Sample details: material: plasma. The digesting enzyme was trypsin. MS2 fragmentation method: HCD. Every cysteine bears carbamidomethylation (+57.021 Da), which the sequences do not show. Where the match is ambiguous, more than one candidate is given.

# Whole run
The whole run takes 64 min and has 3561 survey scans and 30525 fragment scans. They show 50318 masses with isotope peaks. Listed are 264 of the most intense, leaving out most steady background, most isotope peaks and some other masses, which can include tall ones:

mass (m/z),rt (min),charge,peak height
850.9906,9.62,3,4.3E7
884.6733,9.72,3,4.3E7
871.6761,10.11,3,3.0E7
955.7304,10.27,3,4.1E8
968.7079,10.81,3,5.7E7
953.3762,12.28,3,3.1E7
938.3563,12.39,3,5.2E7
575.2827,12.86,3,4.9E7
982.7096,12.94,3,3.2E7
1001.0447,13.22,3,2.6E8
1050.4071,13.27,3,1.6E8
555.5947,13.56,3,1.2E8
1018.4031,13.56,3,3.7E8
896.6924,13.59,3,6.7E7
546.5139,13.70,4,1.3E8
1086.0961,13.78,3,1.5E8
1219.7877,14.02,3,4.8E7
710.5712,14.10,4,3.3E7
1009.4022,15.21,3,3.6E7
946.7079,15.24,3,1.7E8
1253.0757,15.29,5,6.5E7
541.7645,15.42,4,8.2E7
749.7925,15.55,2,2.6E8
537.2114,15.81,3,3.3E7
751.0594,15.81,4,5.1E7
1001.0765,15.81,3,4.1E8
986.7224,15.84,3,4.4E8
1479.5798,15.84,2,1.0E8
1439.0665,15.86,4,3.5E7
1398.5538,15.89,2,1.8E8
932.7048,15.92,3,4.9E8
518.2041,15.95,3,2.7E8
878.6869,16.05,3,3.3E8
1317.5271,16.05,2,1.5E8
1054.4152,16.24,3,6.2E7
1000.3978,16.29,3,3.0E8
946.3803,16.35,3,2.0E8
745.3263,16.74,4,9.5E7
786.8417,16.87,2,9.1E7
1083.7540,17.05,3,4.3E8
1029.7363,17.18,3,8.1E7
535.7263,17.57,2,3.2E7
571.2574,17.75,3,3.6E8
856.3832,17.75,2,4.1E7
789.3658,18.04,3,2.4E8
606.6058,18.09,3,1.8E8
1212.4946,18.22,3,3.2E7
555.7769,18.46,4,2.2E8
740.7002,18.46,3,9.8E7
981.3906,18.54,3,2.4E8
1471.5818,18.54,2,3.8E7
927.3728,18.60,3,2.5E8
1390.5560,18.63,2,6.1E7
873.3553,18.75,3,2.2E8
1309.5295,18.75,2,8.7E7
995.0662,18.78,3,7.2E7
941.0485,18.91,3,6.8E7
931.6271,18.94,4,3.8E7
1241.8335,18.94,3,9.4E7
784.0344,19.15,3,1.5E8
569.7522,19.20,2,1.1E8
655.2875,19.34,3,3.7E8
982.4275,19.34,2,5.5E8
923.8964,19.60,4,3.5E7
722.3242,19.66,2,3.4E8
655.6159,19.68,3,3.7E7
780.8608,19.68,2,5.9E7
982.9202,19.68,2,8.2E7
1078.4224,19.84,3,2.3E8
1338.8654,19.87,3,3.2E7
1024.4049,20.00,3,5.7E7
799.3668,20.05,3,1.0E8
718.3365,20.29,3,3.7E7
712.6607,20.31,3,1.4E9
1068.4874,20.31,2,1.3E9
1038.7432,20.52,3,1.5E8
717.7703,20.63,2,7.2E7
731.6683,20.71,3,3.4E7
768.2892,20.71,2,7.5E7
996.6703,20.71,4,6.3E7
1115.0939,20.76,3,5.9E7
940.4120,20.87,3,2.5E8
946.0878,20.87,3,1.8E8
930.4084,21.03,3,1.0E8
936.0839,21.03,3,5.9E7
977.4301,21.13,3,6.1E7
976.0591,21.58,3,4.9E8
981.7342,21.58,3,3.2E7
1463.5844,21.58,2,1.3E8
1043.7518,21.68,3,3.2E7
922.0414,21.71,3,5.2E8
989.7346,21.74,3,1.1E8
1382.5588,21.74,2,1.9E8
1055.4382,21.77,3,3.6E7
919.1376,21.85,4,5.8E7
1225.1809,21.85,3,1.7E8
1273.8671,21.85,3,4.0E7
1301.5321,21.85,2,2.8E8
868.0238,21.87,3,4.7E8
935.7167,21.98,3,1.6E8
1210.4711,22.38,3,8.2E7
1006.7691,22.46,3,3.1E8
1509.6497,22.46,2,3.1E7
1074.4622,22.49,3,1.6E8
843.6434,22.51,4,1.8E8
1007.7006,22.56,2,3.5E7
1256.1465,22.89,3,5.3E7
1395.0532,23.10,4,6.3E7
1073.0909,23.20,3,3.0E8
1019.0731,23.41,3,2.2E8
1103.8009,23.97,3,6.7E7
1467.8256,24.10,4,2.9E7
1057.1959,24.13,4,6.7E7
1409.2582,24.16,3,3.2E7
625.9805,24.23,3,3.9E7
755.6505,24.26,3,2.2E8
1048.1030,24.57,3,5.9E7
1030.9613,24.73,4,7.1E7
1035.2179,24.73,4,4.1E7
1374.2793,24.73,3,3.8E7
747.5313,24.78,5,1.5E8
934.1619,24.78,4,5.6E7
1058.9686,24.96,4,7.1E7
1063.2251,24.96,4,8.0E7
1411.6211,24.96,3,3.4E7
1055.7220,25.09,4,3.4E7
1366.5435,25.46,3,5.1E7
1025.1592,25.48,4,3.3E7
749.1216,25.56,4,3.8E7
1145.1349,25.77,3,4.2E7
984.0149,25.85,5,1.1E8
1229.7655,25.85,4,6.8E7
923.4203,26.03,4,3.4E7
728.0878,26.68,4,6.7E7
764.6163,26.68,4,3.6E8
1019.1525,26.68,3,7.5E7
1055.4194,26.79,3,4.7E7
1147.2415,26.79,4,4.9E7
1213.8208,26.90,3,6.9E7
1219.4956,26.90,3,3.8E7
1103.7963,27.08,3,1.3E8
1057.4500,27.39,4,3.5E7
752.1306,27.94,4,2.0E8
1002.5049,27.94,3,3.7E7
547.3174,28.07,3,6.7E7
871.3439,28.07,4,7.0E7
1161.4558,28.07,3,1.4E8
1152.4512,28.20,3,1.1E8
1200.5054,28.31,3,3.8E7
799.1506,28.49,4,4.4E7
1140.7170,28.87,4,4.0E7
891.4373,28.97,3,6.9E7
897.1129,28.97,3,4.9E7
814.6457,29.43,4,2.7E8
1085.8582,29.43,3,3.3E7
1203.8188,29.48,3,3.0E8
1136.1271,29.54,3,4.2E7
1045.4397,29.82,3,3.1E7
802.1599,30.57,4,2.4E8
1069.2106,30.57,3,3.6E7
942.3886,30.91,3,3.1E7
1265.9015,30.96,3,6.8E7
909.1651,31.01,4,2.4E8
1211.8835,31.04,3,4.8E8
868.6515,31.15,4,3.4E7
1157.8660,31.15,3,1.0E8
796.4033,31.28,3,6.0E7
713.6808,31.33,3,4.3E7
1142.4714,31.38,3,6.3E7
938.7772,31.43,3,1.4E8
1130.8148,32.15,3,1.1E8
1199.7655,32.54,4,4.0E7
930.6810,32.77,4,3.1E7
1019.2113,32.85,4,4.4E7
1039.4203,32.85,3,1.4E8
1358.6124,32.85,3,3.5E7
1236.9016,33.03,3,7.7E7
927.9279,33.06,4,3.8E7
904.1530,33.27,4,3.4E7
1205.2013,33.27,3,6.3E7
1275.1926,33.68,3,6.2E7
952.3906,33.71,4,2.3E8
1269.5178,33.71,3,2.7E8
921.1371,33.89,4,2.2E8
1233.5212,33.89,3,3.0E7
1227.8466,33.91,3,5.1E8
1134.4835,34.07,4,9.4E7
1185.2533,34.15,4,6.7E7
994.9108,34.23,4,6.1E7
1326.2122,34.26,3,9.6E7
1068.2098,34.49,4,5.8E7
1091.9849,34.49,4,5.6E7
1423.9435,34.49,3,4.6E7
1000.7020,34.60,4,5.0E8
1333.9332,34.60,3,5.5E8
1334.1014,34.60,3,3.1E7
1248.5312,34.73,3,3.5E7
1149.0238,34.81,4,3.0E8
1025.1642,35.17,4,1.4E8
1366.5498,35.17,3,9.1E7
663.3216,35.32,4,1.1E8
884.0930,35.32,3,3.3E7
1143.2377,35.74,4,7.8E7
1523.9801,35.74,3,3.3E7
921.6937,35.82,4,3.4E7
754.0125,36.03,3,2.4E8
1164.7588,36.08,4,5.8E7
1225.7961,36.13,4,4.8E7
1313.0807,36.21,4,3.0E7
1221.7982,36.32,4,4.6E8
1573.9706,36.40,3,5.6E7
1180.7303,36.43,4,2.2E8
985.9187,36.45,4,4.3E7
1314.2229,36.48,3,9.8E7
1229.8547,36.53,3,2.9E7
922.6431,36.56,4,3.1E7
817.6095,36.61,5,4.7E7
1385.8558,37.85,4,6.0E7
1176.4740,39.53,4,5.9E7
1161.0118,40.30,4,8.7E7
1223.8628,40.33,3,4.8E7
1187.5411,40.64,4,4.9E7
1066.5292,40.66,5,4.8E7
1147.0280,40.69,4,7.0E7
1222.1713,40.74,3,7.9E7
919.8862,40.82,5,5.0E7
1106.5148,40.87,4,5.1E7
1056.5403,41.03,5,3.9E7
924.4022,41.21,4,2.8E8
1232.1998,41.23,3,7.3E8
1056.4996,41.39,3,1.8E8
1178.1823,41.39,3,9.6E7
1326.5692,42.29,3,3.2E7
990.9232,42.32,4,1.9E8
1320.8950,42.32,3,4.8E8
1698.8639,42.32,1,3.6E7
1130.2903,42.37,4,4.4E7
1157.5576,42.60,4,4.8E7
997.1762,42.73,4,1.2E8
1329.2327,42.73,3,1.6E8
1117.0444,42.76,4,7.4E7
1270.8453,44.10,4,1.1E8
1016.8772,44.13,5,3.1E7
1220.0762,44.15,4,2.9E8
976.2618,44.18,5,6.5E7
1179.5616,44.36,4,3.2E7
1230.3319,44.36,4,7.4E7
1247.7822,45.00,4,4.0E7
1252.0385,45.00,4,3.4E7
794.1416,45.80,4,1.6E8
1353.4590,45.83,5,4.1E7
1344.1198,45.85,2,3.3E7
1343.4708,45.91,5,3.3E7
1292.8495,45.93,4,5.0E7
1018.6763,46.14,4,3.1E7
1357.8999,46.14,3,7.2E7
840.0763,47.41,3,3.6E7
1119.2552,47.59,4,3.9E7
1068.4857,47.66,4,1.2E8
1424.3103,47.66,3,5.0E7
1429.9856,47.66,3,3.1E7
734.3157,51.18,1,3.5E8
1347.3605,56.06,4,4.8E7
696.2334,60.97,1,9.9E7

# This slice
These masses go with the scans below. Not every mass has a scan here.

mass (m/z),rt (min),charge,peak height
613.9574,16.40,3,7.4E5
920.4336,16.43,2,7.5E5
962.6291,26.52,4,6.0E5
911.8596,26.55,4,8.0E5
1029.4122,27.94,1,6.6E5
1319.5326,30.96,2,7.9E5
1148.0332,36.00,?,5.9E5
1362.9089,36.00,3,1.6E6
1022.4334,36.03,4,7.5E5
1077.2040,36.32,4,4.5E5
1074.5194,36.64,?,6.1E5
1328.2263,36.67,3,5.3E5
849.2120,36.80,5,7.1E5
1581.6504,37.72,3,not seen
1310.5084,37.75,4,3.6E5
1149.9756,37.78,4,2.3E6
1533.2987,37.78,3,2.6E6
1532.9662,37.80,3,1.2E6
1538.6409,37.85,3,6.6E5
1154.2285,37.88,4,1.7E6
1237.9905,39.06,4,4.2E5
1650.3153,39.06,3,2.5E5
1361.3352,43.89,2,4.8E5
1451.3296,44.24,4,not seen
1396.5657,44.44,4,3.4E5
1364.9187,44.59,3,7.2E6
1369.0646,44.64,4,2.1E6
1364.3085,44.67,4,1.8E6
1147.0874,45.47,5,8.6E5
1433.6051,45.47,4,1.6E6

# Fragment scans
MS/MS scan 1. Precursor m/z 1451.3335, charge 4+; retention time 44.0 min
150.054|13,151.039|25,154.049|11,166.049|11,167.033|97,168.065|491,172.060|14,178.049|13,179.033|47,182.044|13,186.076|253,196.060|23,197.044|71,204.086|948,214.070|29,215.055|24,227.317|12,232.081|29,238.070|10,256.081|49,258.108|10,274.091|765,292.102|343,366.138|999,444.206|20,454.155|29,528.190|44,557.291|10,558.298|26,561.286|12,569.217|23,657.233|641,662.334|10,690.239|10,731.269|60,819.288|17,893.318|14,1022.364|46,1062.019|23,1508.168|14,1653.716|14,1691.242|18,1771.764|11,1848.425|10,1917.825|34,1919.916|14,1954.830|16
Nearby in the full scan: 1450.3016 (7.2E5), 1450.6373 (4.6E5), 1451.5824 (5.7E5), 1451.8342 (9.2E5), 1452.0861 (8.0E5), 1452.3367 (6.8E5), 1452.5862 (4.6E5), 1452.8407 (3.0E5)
Annotation: -
Top candidate: unknown

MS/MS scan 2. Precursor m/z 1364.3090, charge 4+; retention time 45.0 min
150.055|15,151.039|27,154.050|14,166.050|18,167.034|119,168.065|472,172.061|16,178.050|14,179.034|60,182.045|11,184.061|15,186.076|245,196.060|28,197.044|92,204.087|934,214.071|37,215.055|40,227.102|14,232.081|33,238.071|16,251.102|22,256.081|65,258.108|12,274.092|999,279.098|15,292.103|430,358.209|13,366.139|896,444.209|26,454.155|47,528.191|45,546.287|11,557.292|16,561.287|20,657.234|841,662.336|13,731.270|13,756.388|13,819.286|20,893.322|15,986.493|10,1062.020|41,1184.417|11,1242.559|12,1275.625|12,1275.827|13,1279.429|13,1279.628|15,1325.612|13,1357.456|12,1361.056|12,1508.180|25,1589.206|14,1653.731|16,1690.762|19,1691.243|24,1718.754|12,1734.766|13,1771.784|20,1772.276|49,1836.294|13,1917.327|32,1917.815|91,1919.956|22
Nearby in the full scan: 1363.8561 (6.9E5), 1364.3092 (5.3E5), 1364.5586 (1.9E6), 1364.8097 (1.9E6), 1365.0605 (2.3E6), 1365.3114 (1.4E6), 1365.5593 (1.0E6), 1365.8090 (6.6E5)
Annotation:
- 358.209: y3
- 444.209: b4
- 557.292: b5
- 756.388: b7
- 986.493: b9-H2O
- 168.065: HexNAc-2H2O
- 186.076: HexNAc-H2O
- 204.087: HexNAc
- 274.092: NeuAc-H2O
- 292.103: NeuAc
- 366.139: HexHexNAc
- 528.191: Hex2HexNAc
- 657.234: HexHexNAcNeuAc
- 1062.020: Y1++
- 1325.612: Y4++
- 1919.956: Y0
- 258.108: internal-QE
Top candidate: SVQEIQATFFYFTPNK, glycosylated (about 3534 Da of glycan, composition uncertain)
Assignment confidence: 90%
Alternatives: none close

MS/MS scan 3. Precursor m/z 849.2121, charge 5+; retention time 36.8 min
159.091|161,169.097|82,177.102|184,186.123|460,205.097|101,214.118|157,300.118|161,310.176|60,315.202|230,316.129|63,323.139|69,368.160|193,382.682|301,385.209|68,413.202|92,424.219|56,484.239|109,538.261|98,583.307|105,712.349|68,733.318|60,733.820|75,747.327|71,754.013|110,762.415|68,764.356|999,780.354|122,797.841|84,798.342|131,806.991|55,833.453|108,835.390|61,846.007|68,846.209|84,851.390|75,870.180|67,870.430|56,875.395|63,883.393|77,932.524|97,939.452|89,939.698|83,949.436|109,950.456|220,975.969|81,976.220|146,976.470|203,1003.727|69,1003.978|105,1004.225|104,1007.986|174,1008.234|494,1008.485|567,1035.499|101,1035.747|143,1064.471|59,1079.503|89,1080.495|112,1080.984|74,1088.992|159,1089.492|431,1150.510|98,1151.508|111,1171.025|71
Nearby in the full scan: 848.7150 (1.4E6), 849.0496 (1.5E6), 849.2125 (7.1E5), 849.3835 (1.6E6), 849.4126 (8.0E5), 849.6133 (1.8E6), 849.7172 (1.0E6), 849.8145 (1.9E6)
Annotation:
- 315.202: y3
- 762.415: y7
- 833.453: y8
- 932.524: y9
- 214.118: b2
- 413.202: y4-NH3
- 186.123: a2
Top candidate: NVQFNYPHTSVTDVTQNNFHNYFGGSEIVVAGKFDPAK
Assignment confidence: 60%
Alternatives: none close

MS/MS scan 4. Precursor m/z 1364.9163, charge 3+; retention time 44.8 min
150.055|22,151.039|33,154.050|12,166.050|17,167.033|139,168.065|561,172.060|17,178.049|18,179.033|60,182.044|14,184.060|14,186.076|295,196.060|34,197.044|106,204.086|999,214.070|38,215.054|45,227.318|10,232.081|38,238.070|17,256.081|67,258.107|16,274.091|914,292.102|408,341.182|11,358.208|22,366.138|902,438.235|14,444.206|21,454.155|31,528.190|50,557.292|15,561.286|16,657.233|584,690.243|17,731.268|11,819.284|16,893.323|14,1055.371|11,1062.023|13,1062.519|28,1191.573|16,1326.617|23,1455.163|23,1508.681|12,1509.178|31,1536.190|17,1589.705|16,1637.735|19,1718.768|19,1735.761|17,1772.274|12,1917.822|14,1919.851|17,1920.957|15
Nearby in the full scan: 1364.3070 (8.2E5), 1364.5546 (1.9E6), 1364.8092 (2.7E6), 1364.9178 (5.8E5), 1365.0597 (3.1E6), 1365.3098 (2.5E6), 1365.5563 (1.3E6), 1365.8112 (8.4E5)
Annotation: -
Top candidate: unidentified

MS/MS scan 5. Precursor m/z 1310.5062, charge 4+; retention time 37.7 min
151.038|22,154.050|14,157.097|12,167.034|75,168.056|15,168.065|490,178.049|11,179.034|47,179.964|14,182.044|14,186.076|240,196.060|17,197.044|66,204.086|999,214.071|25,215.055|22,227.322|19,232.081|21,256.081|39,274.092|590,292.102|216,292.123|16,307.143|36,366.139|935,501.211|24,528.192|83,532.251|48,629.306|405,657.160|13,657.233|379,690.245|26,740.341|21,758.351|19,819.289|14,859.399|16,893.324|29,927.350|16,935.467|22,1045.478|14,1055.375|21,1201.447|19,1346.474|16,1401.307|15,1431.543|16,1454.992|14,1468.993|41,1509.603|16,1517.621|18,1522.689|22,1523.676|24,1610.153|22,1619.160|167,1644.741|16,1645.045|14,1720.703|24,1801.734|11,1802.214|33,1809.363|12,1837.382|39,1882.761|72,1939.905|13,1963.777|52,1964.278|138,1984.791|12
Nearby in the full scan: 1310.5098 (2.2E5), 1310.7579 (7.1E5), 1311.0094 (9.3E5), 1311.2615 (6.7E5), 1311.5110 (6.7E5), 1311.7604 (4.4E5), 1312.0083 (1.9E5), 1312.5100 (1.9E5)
Annotation:
- 307.143: y2
- 532.251: y4
- 629.306: y5
- 758.351: y6
- 859.399: y7
- 1045.478: y8
- 927.350: b8
- 1431.543: b12
- 740.341: y6-H2O
- 157.097: a2
- 168.065: HexNAc-2H2O
- 186.076: HexNAc-H2O
- 204.086: HexNAc
- 274.092: NeuAc-H2O
- 292.102: NeuAc
- 366.139: HexHexNAc
- 528.192: Hex2HexNAc
- 657.233: HexHexNAcNeuAc
- 1517.621: Y0++
- 1619.160: Y1++
- 1720.703: Y2++
- 1801.734: Y3++
- 1882.761: Y4++
- 1963.777: Y5++
- 1964.278: Y5++ 13C
Top candidate: SPYEMFGDEEVM(ox)CLNGN(HexNAc4Hex5NeuAc2)WTEPPQCK
Assignment confidence: 90%
Alternatives: none close

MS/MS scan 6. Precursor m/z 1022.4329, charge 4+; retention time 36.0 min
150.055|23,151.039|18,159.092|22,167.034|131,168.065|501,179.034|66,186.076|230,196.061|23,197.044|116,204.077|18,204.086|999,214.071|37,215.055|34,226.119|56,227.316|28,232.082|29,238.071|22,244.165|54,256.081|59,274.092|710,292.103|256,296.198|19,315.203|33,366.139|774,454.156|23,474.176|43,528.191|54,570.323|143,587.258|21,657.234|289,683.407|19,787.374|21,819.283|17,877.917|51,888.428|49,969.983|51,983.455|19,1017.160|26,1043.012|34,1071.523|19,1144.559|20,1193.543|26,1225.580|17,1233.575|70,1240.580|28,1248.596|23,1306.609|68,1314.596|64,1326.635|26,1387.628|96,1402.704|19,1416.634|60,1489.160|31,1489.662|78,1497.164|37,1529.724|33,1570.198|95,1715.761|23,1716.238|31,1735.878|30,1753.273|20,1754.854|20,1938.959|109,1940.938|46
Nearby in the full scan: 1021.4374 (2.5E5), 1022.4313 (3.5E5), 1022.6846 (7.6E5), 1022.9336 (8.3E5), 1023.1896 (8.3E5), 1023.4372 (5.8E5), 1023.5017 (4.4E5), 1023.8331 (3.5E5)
Annotation:
- 474.176: y4
- 587.258: y5
- 787.374: y7
- 888.428: y8
- 1326.635: y12
- 168.065: HexNAc-2H2O
- 186.076: HexNAc-H2O
- 204.086: HexNAc
- 274.092: NeuAc-H2O
- 292.103: NeuAc
- 366.139: HexHexNAc
- 528.191: Hex2HexNAc
- 657.234: HexHexNAcNeuAc
- 969.983: Y1++
- 1043.012: Y1+Fuc++
- 1071.523: Y2++
- 1144.559: Y2+Fuc++
- 1233.575: Y4++
- 1314.596: Y5++
- 1735.878: Y0
- 1938.959: Y1
- 226.119: internal-PQ
Top candidate: ALPQPQN(HexNAc4Hex5Fuc1NeuAc2)VTSLLGCTH
Assignment confidence: 90%
Alternatives: none close

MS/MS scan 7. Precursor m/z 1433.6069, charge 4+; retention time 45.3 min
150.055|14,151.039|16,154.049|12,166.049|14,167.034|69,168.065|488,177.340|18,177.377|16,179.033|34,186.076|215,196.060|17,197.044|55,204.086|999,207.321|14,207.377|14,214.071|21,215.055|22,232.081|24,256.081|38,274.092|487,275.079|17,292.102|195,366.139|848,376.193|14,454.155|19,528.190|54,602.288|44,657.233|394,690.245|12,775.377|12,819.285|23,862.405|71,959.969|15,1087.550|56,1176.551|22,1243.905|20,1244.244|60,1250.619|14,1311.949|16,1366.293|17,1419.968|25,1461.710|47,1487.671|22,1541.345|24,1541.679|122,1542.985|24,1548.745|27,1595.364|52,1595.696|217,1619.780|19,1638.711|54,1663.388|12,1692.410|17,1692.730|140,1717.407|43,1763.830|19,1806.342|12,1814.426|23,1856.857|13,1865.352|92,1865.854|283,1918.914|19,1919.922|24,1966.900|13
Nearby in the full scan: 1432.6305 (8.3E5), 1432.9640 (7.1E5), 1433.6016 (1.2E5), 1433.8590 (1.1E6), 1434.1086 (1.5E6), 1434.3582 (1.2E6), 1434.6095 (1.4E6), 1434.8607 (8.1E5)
Annotation:
- 376.193: y3
- 602.288: y5
- 862.405: y7
- 1087.550: y9
- 1250.619: y10
- 1461.710: y12
- 1548.745: y13
- 1619.780: y14
- 1918.914: y17
- 959.969: y17++
- 275.079: b2
- 168.065: HexNAc-2H2O
- 186.076: HexNAc-H2O
- 204.086: HexNAc
- 274.092: NeuAc-H2O
- 292.102: NeuAc
- 366.139: HexHexNAc
- 528.190: Hex2HexNAc
- 657.233: HexHexNAcNeuAc
- 1243.905: Y1+++
- 1763.830: Y0++
- 1865.352: Y1++
- 1966.900: Y2++
- 1244.244: Y1+++ 13C
- 1865.854: Y1++ 13C
- 1919.922: y17 13C
Top candidate: NCGVN(HexNAc4Hex5NeuAc2)CSGDVFTALIGEIASPNYPKPYPENSR
Assignment confidence: 90%
Alternatives: none close

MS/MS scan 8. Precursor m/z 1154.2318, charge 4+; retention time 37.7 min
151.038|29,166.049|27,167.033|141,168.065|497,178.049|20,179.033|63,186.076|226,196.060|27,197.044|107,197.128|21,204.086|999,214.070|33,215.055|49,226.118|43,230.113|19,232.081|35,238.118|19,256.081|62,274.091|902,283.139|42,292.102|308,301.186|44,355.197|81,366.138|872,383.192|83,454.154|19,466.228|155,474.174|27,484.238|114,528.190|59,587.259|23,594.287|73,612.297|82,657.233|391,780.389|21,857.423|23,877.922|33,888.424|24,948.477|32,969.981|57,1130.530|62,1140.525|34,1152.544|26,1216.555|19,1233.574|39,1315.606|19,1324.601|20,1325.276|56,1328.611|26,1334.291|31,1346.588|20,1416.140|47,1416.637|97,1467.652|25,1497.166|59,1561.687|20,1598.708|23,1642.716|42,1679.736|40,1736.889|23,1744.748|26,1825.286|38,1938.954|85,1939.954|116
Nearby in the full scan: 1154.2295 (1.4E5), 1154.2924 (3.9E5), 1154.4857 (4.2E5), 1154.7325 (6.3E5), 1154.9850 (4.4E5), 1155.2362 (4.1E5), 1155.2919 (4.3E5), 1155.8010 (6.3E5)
Annotation:
- 474.174: y4
- 587.259: y5
- 888.424: y8
- 168.065: HexNAc-2H2O
- 186.076: HexNAc-H2O
- 204.086: HexNAc
- 274.091: NeuAc-H2O
- 292.102: NeuAc
- 366.138: HexHexNAc
- 528.190: Hex2HexNAc
- 657.233: HexHexNAcNeuAc
- 969.981: Y1++
- 1152.544: Y3++
- 1233.574: Y4++
- 1938.954: Y1
- 226.118: internal-PQ
- 1939.954: Y1 13C
Top candidate: ALPQPQNVTSLLGCTH, glycosylated (about 2878 Da of glycan, composition uncertain)
Assignment confidence: 90%
Alternatives: none close

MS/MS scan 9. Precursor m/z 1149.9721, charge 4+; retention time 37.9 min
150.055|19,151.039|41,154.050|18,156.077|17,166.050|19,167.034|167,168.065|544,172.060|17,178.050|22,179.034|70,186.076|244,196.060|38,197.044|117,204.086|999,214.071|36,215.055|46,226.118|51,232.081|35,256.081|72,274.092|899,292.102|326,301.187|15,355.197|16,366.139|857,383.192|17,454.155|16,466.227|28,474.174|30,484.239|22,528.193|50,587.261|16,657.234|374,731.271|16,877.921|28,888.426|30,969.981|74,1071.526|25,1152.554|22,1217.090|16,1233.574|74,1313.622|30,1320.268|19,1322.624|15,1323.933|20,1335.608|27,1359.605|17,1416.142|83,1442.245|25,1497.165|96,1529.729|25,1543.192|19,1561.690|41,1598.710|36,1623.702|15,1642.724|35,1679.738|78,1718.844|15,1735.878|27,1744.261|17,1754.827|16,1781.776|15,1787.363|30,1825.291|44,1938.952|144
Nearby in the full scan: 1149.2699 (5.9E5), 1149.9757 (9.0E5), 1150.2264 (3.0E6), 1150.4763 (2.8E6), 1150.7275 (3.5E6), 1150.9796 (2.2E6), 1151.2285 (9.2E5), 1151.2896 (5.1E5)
Annotation:
- 156.077: y1
- 474.174: y4
- 587.261: y5
- 888.426: y8
- 168.065: HexNAc-2H2O
- 186.076: HexNAc-H2O
- 204.086: HexNAc
- 274.092: NeuAc-H2O
- 292.102: NeuAc
- 366.139: HexHexNAc
- 528.193: Hex2HexNAc
- 657.234: HexHexNAcNeuAc
- 969.981: Y1++
- 1071.526: Y2++
- 1152.554: Y3++
- 1233.574: Y4++
- 1735.878: Y0
- 1938.952: Y1
- 226.118: internal-PQ
Top candidate: ALPQPQN(HexNAc5Hex6NeuAc3)VTSLLGCTH
Assignment confidence: 90%
Alternatives: none close

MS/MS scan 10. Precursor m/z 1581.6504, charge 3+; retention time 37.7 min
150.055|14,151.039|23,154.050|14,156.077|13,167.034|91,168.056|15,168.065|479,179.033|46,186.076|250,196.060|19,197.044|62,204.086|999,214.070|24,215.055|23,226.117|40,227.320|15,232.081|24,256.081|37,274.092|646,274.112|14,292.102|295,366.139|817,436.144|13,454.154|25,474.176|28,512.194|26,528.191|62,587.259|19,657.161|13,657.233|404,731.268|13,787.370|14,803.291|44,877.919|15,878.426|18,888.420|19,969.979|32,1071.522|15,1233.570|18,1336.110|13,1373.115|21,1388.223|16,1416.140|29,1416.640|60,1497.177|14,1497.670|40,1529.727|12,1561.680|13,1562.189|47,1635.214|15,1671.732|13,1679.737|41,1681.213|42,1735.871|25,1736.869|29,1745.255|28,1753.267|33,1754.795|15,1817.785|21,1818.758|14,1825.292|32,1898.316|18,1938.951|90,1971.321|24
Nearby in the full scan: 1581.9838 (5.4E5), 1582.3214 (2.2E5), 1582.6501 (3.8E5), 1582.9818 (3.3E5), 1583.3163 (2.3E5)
Annotation:
- 156.077: y1
- 474.176: y4
- 587.259: y5
- 787.370: y7
- 888.420: y8
- 168.065: HexNAc-2H2O
- 186.076: HexNAc-H2O
- 204.086: HexNAc
- 274.092: NeuAc-H2O
- 292.102: NeuAc
- 366.139: HexHexNAc
- 512.194: HexHexNAcFuc
- 528.191: Hex2HexNAc
- 657.233: HexHexNAcNeuAc
- 969.979: Y1++
- 1071.522: Y2++
- 1233.570: Y4++
- 1735.871: Y0
- 1938.951: Y1
- 226.117: internal-PQ
- 1736.869: Y0 13C
Top candidate: ALPQPQN(HexNAc5Hex6Fuc1NeuAc3)VTSLLGCTH
Assignment confidence: 90%
Alternatives: none close

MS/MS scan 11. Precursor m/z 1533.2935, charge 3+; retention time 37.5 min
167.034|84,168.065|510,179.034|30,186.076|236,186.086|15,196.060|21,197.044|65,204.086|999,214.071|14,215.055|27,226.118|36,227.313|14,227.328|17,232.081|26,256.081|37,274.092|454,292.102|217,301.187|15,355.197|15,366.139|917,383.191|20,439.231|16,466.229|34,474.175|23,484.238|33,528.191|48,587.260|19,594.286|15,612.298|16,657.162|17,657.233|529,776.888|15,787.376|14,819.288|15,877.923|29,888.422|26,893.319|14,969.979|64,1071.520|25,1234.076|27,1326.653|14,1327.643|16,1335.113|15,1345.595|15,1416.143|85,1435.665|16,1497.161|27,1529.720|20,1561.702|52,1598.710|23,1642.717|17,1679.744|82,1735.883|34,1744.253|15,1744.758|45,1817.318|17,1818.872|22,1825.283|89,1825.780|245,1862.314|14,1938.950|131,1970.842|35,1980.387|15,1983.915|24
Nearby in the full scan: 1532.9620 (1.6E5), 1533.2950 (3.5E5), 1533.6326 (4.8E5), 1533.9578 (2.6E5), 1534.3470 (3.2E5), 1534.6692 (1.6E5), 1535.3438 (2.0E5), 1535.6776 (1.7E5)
Annotation:
- 474.175: y4
- 587.260: y5
- 787.376: y7
- 888.422: y8
- 1326.653: y12
- 168.065: HexNAc-2H2O
- 186.076: HexNAc-H2O
- 204.086: HexNAc
- 274.092: NeuAc-H2O
- 292.102: NeuAc
- 366.139: HexHexNAc
- 528.191: Hex2HexNAc
- 657.233: HexHexNAcNeuAc
- 969.979: Y1++
- 1071.520: Y2++
- 1735.883: Y0
- 1938.950: Y1
- 226.118: internal-PQ
- 439.231: internal-PQNV
Top candidate: ALPQPQN(HexNAc5Hex6NeuAc3)VTSLLGCTH as its M+1 isotope
Assignment confidence: 90%
Alternatives: none close

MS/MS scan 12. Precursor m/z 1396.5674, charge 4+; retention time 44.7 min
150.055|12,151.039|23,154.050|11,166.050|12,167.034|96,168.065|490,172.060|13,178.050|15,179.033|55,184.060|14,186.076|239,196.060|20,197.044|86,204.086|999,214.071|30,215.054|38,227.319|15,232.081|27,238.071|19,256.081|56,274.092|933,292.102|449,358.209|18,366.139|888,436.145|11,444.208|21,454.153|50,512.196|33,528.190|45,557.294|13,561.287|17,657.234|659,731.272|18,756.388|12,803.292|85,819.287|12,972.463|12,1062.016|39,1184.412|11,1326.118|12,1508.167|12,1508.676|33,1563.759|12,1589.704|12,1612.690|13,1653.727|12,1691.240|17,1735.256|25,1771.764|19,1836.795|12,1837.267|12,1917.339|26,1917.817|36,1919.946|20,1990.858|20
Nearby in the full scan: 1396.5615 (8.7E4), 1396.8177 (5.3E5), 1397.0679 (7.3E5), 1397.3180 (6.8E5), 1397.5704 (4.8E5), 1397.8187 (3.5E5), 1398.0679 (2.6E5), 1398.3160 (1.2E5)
Annotation:
- 358.209: y3
- 444.208: b4
- 557.294: b5
- 756.388: b7
- 168.065: HexNAc-2H2O
- 186.076: HexNAc-H2O
- 204.086: HexNAc
- 274.092: NeuAc-H2O
- 292.102: NeuAc
- 366.139: HexHexNAc
- 512.196: HexHexNAcFuc
- 528.190: Hex2HexNAc
- 657.234: HexHexNAcNeuAc
- 1062.016: Y1++
- 1919.946: Y0
Top candidate: SVQEIQATFFYFTPN(HexNAc6Hex7Fuc1NeuAc4)K
Assignment confidence: 90%
Alternatives: none close

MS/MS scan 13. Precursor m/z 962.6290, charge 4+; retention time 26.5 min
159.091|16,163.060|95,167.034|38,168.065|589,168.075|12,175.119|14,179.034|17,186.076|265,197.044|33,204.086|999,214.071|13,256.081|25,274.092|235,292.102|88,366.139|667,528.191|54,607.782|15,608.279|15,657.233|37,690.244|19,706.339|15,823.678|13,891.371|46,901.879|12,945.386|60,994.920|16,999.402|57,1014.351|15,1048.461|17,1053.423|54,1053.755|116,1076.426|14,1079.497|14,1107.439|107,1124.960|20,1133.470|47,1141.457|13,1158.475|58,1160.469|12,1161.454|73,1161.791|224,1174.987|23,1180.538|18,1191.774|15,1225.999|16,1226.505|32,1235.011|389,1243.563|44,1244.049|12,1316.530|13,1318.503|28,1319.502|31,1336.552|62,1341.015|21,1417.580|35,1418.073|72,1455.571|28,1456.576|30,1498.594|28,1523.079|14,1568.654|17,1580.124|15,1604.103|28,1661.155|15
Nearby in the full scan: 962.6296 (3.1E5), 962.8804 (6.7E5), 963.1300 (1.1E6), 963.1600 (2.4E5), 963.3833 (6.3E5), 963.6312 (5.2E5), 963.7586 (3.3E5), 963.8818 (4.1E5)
Annotation:
- 1158.475: y10
- 1318.503: y11
- 1455.571: y12
- 1568.654: y13
- 901.879: y15++
- 994.920: y16++
- 1141.457: y10-NH3
- 168.065: HexNAc-2H2O
- 186.076: HexNAc-H2O
- 204.086: HexNAc
- 366.139: HexHexNAc
- 528.191: Hex2HexNAc
- 823.678: Y1+++
- 891.371: Y2+++
- 945.386: Y3+++
- 999.402: Y4+++
- 1053.423: Y5+++
- 1133.470: Y0++
- 1235.011: Y1++
- 1336.552: Y2++
- 1417.580: Y3++
- 1498.594: Y4++
- 159.091: W immonium
- 1053.755: Y5+++ 13C
- 1319.502: y11 13C
- 1418.073: Y3++ 13C
- 1456.576: y12 13C
Top candidate: YNWSFIHCPACQCNGHSK carrying about 1582 Da of N-glycan of unsettled composition
Assignment confidence: 90%
Alternatives: none close

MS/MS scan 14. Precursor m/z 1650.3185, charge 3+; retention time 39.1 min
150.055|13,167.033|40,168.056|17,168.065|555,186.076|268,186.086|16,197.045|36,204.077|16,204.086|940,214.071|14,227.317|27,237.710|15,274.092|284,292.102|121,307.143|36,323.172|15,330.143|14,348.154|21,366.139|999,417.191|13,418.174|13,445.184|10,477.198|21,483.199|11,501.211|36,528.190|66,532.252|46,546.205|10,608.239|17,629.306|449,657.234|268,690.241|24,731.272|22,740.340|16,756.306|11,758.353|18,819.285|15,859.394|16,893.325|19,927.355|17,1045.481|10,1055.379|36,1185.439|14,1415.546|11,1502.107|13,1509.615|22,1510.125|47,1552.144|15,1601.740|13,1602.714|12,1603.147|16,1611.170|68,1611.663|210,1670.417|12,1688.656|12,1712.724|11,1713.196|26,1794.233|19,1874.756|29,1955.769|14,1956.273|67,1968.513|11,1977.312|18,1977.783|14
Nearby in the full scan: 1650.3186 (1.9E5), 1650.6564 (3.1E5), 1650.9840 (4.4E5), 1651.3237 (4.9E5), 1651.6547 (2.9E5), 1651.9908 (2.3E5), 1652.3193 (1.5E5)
Annotation:
- 307.143: y2
- 532.252: y4
- 629.306: y5
- 758.353: y6
- 859.394: y7
- 1045.481: y8
- 348.154: b3
- 477.198: b4
- 608.239: b5
- 927.355: b8
- 1185.439: b10
- 1415.546: b12
- 1688.656: b14
- 417.191: y3-H2O
- 418.174: y3-NH3
- 740.340: y6-H2O
- 330.143: b3-H2O
- 1955.769: b17-H2O
- 168.065: HexNAc-2H2O
- 186.076: HexNAc-H2O
- 204.086: HexNAc
- 366.139: HexHexNAc
- 528.190: Hex2HexNAc
- 1509.615: Y0++
- 1611.170: Y1++
- 1874.756: Y4++
- 323.172: internal-PPQ
- 445.184: internal-CLNG
- 483.199: internal-PPQC
- 1510.125: Y0++ 13C
- 1611.663: Y1++ 13C
Top candidate: SPYEMFGDEEVMCLNGNWTEPPQCK carrying about 1931 Da of N-glycan of unsettled composition
Assignment confidence: 90%
Alternatives: none close

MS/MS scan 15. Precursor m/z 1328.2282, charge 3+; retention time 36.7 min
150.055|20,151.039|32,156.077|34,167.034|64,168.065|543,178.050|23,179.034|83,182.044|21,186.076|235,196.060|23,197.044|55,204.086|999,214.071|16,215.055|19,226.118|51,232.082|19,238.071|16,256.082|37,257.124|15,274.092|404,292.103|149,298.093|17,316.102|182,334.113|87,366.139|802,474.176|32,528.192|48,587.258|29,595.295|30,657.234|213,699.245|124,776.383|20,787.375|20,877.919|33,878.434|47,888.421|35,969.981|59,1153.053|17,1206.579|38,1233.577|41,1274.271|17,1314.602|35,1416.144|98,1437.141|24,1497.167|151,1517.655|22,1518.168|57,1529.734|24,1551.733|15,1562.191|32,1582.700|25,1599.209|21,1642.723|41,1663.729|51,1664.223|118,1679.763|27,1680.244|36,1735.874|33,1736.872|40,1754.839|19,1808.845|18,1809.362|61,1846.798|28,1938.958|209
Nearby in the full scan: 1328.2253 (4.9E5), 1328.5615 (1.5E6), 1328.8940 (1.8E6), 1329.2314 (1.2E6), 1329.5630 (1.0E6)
Annotation:
- 156.077: y1
- 257.124: y2
- 474.176: y4
- 587.258: y5
- 787.375: y7
- 888.421: y8
- 776.383: y14++
- 168.065: HexNAc-2H2O
- 186.076: HexNAc-H2O
- 204.086: HexNAc
- 274.092: NeuAc-H2O
- 292.103: NeuAc
- 366.139: HexHexNAc
- 528.192: Hex2HexNAc
- 657.234: HexHexNAcNeuAc
- 969.981: Y1++
- 1233.577: Y4++
- 1314.602: Y5++
- 1735.874: Y0
- 1938.958: Y1
- 226.118: internal-PQ
- 1736.872: Y0 13C
Top candidate: ALPQPQN(HexNAc5Hex4NeuAc2)VTSLLGCTH as its M+1 isotope
Assignment confidence: 90%
Alternatives: none close

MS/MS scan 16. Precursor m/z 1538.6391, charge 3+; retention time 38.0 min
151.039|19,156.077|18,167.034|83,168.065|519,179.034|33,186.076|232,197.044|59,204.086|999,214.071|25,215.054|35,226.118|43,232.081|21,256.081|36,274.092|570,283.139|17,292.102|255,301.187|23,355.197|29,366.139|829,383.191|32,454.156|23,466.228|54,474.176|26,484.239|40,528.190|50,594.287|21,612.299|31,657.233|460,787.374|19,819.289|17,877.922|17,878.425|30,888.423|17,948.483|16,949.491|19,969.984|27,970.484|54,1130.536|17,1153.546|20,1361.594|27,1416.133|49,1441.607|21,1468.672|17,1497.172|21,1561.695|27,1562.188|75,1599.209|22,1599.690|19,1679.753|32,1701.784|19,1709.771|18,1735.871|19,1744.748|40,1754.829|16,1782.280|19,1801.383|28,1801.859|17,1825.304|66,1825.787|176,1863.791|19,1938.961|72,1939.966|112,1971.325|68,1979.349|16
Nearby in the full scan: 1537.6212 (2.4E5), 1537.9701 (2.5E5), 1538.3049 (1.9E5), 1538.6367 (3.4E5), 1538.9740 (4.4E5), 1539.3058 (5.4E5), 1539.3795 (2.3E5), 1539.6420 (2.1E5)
Annotation:
- 156.077: y1
- 474.176: y4
- 787.374: y7
- 888.423: y8
- 168.065: HexNAc-2H2O
- 186.076: HexNAc-H2O
- 204.086: HexNAc
- 274.092: NeuAc-H2O
- 292.102: NeuAc
- 366.139: HexHexNAc
- 528.190: Hex2HexNAc
- 657.233: HexHexNAcNeuAc
- 969.984: Y1++
- 1735.871: Y0
- 1938.961: Y1
- 226.118: internal-PQ
- 970.484: Y1++ 13C
- 1939.966: Y1 13C
Top candidate: ALPQPQNVTSLLGCTH plus an N-glycan near 2878 Da; its composition is open
Assignment confidence: 90%
Alternatives: none close

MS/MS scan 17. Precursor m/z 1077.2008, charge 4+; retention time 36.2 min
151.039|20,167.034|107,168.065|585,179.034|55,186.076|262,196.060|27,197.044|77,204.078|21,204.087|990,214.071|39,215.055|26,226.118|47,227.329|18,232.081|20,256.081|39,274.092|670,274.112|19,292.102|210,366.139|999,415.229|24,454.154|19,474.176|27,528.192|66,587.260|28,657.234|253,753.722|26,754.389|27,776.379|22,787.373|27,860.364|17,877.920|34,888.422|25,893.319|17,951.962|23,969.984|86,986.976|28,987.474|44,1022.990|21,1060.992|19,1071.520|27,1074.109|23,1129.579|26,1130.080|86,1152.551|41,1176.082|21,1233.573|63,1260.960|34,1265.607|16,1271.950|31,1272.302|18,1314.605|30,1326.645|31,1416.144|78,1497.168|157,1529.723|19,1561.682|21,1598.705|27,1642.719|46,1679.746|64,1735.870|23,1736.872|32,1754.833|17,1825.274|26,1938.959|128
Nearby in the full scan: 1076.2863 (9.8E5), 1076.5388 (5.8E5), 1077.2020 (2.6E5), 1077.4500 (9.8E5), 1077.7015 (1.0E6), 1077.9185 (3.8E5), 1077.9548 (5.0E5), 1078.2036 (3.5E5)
Annotation:
- 474.176: y4
- 587.260: y5
- 787.373: y7
- 888.422: y8
- 1326.645: y12
- 776.379: y14++
- 168.065: HexNAc-2H2O
- 186.076: HexNAc-H2O
- 204.087: HexNAc
- 274.092: NeuAc-H2O
- 292.102: NeuAc
- 366.139: HexHexNAc
- 528.192: Hex2HexNAc
- 657.234: HexHexNAcNeuAc
- 969.984: Y1++
- 1071.520: Y2++
- 1152.551: Y3++
- 1233.573: Y4++
- 1314.605: Y5++
- 1735.870: Y0
- 1938.959: Y1
- 226.118: internal-PQ
- 1736.872: Y0 13C
Top candidate: ALPQPQN(HexNAc5Hex6NeuAc2)VTSLLGCTH
Assignment confidence: 90%
Alternatives: none close

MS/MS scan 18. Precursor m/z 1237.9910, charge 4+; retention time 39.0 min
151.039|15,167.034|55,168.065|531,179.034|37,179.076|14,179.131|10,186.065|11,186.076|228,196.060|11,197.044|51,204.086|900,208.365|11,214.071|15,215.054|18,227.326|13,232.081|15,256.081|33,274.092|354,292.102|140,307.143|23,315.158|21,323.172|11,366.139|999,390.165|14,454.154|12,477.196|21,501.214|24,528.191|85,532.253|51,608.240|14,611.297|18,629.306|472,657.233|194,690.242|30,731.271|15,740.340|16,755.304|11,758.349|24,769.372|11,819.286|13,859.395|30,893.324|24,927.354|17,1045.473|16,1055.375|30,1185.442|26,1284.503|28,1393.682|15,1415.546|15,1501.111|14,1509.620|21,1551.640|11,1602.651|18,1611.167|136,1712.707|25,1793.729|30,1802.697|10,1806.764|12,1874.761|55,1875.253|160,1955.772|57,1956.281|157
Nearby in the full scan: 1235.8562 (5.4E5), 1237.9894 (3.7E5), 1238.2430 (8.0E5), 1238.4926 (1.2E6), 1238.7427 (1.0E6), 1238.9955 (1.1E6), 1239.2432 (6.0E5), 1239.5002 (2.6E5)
Annotation:
- 307.143: y2
- 532.253: y4
- 629.306: y5
- 315.158: y5++
- 758.349: y6
- 859.395: y7
- 1045.473: y8
- 477.196: b4
- 608.240: b5
- 755.304: b6
- 927.354: b8
- 1185.442: b10
- 1284.503: b11
- 1415.546: b12
- 1802.697: b15
- 740.340: y6-H2O
- 1955.772: b17-H2O
- 168.065: HexNAc-2H2O
- 186.076: HexNAc-H2O
- 204.086: HexNAc
- 366.139: HexHexNAc
- 528.191: Hex2HexNAc
- 1509.620: Y0++
- 1611.167: Y1++
- 1712.707: Y2++
- 1793.729: Y3++
- 1874.761: Y4++
- 323.172: internal-PPQ
- 390.165: internal-PYE
- 1875.253: Y4++ 13C
Top candidate: SPYEMFGDEEVMCLNGNWTEPPQCK carrying about 1931 Da of N-glycan of unsettled composition
Assignment confidence: 90%
Alternatives: none close

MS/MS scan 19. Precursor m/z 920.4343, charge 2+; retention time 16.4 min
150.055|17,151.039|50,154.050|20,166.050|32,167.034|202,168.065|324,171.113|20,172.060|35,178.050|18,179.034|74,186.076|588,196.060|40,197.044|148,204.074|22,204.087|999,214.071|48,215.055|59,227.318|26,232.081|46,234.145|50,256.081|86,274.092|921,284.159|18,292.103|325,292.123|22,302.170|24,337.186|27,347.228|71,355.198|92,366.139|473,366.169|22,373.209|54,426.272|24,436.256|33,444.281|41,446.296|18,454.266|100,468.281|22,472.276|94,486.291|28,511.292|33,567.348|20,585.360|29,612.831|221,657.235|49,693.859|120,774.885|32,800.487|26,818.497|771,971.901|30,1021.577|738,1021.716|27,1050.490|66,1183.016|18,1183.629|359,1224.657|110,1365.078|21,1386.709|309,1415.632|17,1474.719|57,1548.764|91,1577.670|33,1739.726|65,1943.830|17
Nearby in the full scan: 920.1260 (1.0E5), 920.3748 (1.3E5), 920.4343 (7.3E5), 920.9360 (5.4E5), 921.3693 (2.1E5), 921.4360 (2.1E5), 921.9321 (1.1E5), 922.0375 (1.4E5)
Annotation:
- 234.145: y2
- 347.228: y3
- 446.296: y4
- 171.113: b2
- 373.209: b4
- 472.276: b5
- 585.360: b6
- 355.198: b4-H2O
- 454.266: b5-H2O
- 567.348: b6-H2O
- 444.281: a5
- 168.065: HexNAc-2H2O
- 186.076: HexNAc-H2O
- 204.087: HexNAc
- 274.092: NeuAc-H2O
- 292.103: NeuAc
- 366.139: HexHexNAc
- 511.292: Y1++
- 657.235: HexHexNAcNeuAc
- 818.497: Y0
- 1021.577: Y1
- 284.159: internal-TTV-H2O
- 302.170: internal-TTV
Top candidate: VATTVISK + O-linked sugar of composition HexNAc2Hex2NeuAc1 (+1021.360 Da) (site open)
Assignment confidence: 90%
Alternatives: none close

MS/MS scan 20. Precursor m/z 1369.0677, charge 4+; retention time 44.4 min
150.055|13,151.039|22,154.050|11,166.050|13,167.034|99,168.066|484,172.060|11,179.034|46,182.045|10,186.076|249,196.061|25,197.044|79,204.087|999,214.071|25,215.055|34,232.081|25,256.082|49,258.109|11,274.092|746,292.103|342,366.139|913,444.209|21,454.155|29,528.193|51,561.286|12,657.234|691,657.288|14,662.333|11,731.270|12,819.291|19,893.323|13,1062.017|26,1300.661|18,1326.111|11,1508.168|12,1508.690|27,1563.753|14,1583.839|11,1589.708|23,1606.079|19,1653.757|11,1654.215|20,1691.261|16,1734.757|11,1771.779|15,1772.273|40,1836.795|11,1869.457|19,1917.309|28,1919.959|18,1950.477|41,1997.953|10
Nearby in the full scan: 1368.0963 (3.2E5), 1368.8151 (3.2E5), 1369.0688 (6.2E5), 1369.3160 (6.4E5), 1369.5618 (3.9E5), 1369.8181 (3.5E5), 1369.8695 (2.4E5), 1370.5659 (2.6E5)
Annotation: -
Top candidate: unassigned

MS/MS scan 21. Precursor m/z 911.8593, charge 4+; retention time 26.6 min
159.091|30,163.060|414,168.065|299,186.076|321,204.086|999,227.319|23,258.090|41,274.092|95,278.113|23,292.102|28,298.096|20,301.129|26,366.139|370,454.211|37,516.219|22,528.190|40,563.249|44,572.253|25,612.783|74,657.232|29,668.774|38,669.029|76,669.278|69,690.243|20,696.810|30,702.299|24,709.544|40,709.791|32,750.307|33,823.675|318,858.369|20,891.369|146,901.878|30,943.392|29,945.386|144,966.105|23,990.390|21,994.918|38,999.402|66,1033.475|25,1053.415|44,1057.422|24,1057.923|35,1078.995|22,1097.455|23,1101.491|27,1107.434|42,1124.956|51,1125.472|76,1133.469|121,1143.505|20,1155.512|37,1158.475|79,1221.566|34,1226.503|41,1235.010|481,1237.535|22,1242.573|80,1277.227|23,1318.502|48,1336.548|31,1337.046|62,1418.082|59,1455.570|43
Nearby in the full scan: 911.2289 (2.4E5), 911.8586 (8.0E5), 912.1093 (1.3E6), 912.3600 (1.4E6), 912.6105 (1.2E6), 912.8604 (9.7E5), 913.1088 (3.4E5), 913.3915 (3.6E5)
Annotation:
- 702.299: y6
- 990.390: y8
- 1158.475: y10
- 1318.502: y11
- 1455.570: y12
- 858.369: y14++
- 901.878: y15++
- 994.918: y16++
- 278.113: b2
- 709.791: b11-H2O++
- 168.065: HexNAc-2H2O
- 186.076: HexNAc-H2O
- 204.086: HexNAc
- 366.139: HexHexNAc
- 528.190: Hex2HexNAc
- 668.774: Y2++++
- 823.675: Y1+++
- 891.369: Y2+++
- 945.386: Y3+++
- 999.402: Y4+++
- 1053.415: Y5+++
- 1133.469: Y0++
- 1235.010: Y1++
- 1336.548: Y2++
- 258.090: internal-CP
- 298.096: internal-HC
- 301.129: internal-NW
- 159.091: W immonium
- 669.029: Y2++++ 13C
- 669.278: Y2++++ 13C2
- 1337.046: Y2++ 13C
Top candidate: YNWSFIHCPACQCNGHSK with an N-glycan of about 1378 Da, composition not settled
Assignment confidence: 90%
Alternatives: none close

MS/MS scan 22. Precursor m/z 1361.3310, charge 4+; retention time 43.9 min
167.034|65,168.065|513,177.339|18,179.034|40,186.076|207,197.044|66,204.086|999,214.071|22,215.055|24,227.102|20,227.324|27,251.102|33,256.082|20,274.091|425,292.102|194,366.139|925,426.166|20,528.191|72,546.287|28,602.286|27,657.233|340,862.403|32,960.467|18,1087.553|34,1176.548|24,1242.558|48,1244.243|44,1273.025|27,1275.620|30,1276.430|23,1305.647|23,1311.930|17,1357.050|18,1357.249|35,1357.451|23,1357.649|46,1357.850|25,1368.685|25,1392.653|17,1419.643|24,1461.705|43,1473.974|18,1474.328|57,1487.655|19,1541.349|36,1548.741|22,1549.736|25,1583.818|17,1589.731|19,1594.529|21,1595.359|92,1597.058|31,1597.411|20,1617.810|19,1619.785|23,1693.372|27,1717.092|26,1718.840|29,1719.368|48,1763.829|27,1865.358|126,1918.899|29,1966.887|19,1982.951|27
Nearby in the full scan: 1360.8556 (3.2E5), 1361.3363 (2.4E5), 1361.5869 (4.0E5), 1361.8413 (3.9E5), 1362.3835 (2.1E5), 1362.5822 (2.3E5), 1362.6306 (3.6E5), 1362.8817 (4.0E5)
Annotation:
- 602.286: y5
- 862.403: y7
- 1087.553: y9
- 1461.705: y12
- 1548.741: y13
- 1619.785: y14
- 1918.899: y17
- 1589.731: y29-NH3++
- 168.065: HexNAc-2H2O
- 186.076: HexNAc-H2O
- 204.086: HexNAc
- 274.091: NeuAc-H2O
- 292.102: NeuAc
- 366.139: HexHexNAc
- 528.191: Hex2HexNAc
- 657.233: HexHexNAcNeuAc
- 1419.643: Y4+++
- 1763.829: Y0++
- 1865.358: Y1++
- 1966.887: Y2++
- 227.102: internal-PE
- 1549.736: y13 13C
Top candidate: NCGVN(HexNAc4Hex5NeuAc1)CSGDVFTALIGEIASPNYPKPYPENSR as its M+2 isotope
Assignment confidence: 90%
Alternatives: none close

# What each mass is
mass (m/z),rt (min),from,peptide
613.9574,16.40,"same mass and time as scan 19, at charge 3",VATTVISK with O-linked sugar of composition HexNAc2Hex2NeuAc1 (+1021.360 Da) (unlocalised)
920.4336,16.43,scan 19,"VATTVISK and O-linked sugar of composition HexNAc2Hex2NeuAc1 (+1021.360 Da), position not fixed by the fragments"
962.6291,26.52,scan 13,YNWSFIHCPACQCNGHSK carrying about 1582 Da of N-glycan of unsettled composition
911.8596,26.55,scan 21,"YNWSFIHCPACQCNGHSK, glycosylated (about 1378 Da of glycan, composition uncertain)"
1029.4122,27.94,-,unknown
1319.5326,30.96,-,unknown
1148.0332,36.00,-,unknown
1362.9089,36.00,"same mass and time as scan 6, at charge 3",ALPQPQN(HexNAc4Hex5Fuc1NeuAc2)VTSLLGCTH
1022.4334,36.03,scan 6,ALPQPQN(HexNAc4Hex5Fuc1NeuAc2)VTSLLGCTH
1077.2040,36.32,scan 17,ALPQPQN(HexNAc5Hex6NeuAc2)VTSLLGCTH
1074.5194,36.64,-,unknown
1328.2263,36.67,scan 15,ALPQPQN(HexNAc5Hex4NeuAc2)VTSLLGCTH as its M+1 isotope
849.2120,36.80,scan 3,NVQFNYPHTSVTDVTQNNFHNYFGGSEIVVAGKFDPAK (uncertain)
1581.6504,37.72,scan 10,ALPQPQN(HexNAc5Hex6Fuc1NeuAc3)VTSLLGCTH
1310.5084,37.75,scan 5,SPYEMFGDEEVM(ox)CLNGN(HexNAc4Hex5NeuAc2)WTEPPQCK
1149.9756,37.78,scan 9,ALPQPQN(HexNAc5Hex6NeuAc3)VTSLLGCTH
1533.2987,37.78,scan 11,ALPQPQN(HexNAc5Hex6NeuAc3)VTSLLGCTH as its M+1 isotope
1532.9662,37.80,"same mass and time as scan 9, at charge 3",ALPQPQN(HexNAc5Hex6NeuAc3)VTSLLGCTH
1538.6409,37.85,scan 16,ALPQPQNVTSLLGCTH carrying about 2878 Da of N-glycan of unsettled composition
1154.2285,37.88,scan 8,"ALPQPQNVTSLLGCTH with an N-glycan of about 2878 Da, composition not settled"
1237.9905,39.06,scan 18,"SPYEMFGDEEVMCLNGNWTEPPQCK, glycosylated (about 1931 Da of glycan, composition uncertain)"
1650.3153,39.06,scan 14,"SPYEMFGDEEVMCLNGNWTEPPQCK with an N-glycan of about 1931 Da, composition not settled"
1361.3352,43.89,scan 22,NCGVN(HexNAc4Hex5NeuAc1)CSGDVFTALIGEIASPNYPKPYPENSR as its M+2 isotope
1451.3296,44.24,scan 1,unknown
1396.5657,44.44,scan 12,SVQEIQATFFYFTPN(HexNAc6Hex7Fuc1NeuAc4)K
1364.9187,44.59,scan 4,unknown
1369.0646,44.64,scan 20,unknown
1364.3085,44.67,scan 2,SVQEIQATFFYFTPNK plus an N-glycan near 3534 Da; its composition is open
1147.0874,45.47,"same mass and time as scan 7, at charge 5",NCGVN(HexNAc4Hex5NeuAc2)CSGDVFTALIGEIASPNYPKPYPENSR
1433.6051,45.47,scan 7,NCGVN(HexNAc4Hex5NeuAc2)CSGDVFTALIGEIASPNYPKPYPENSR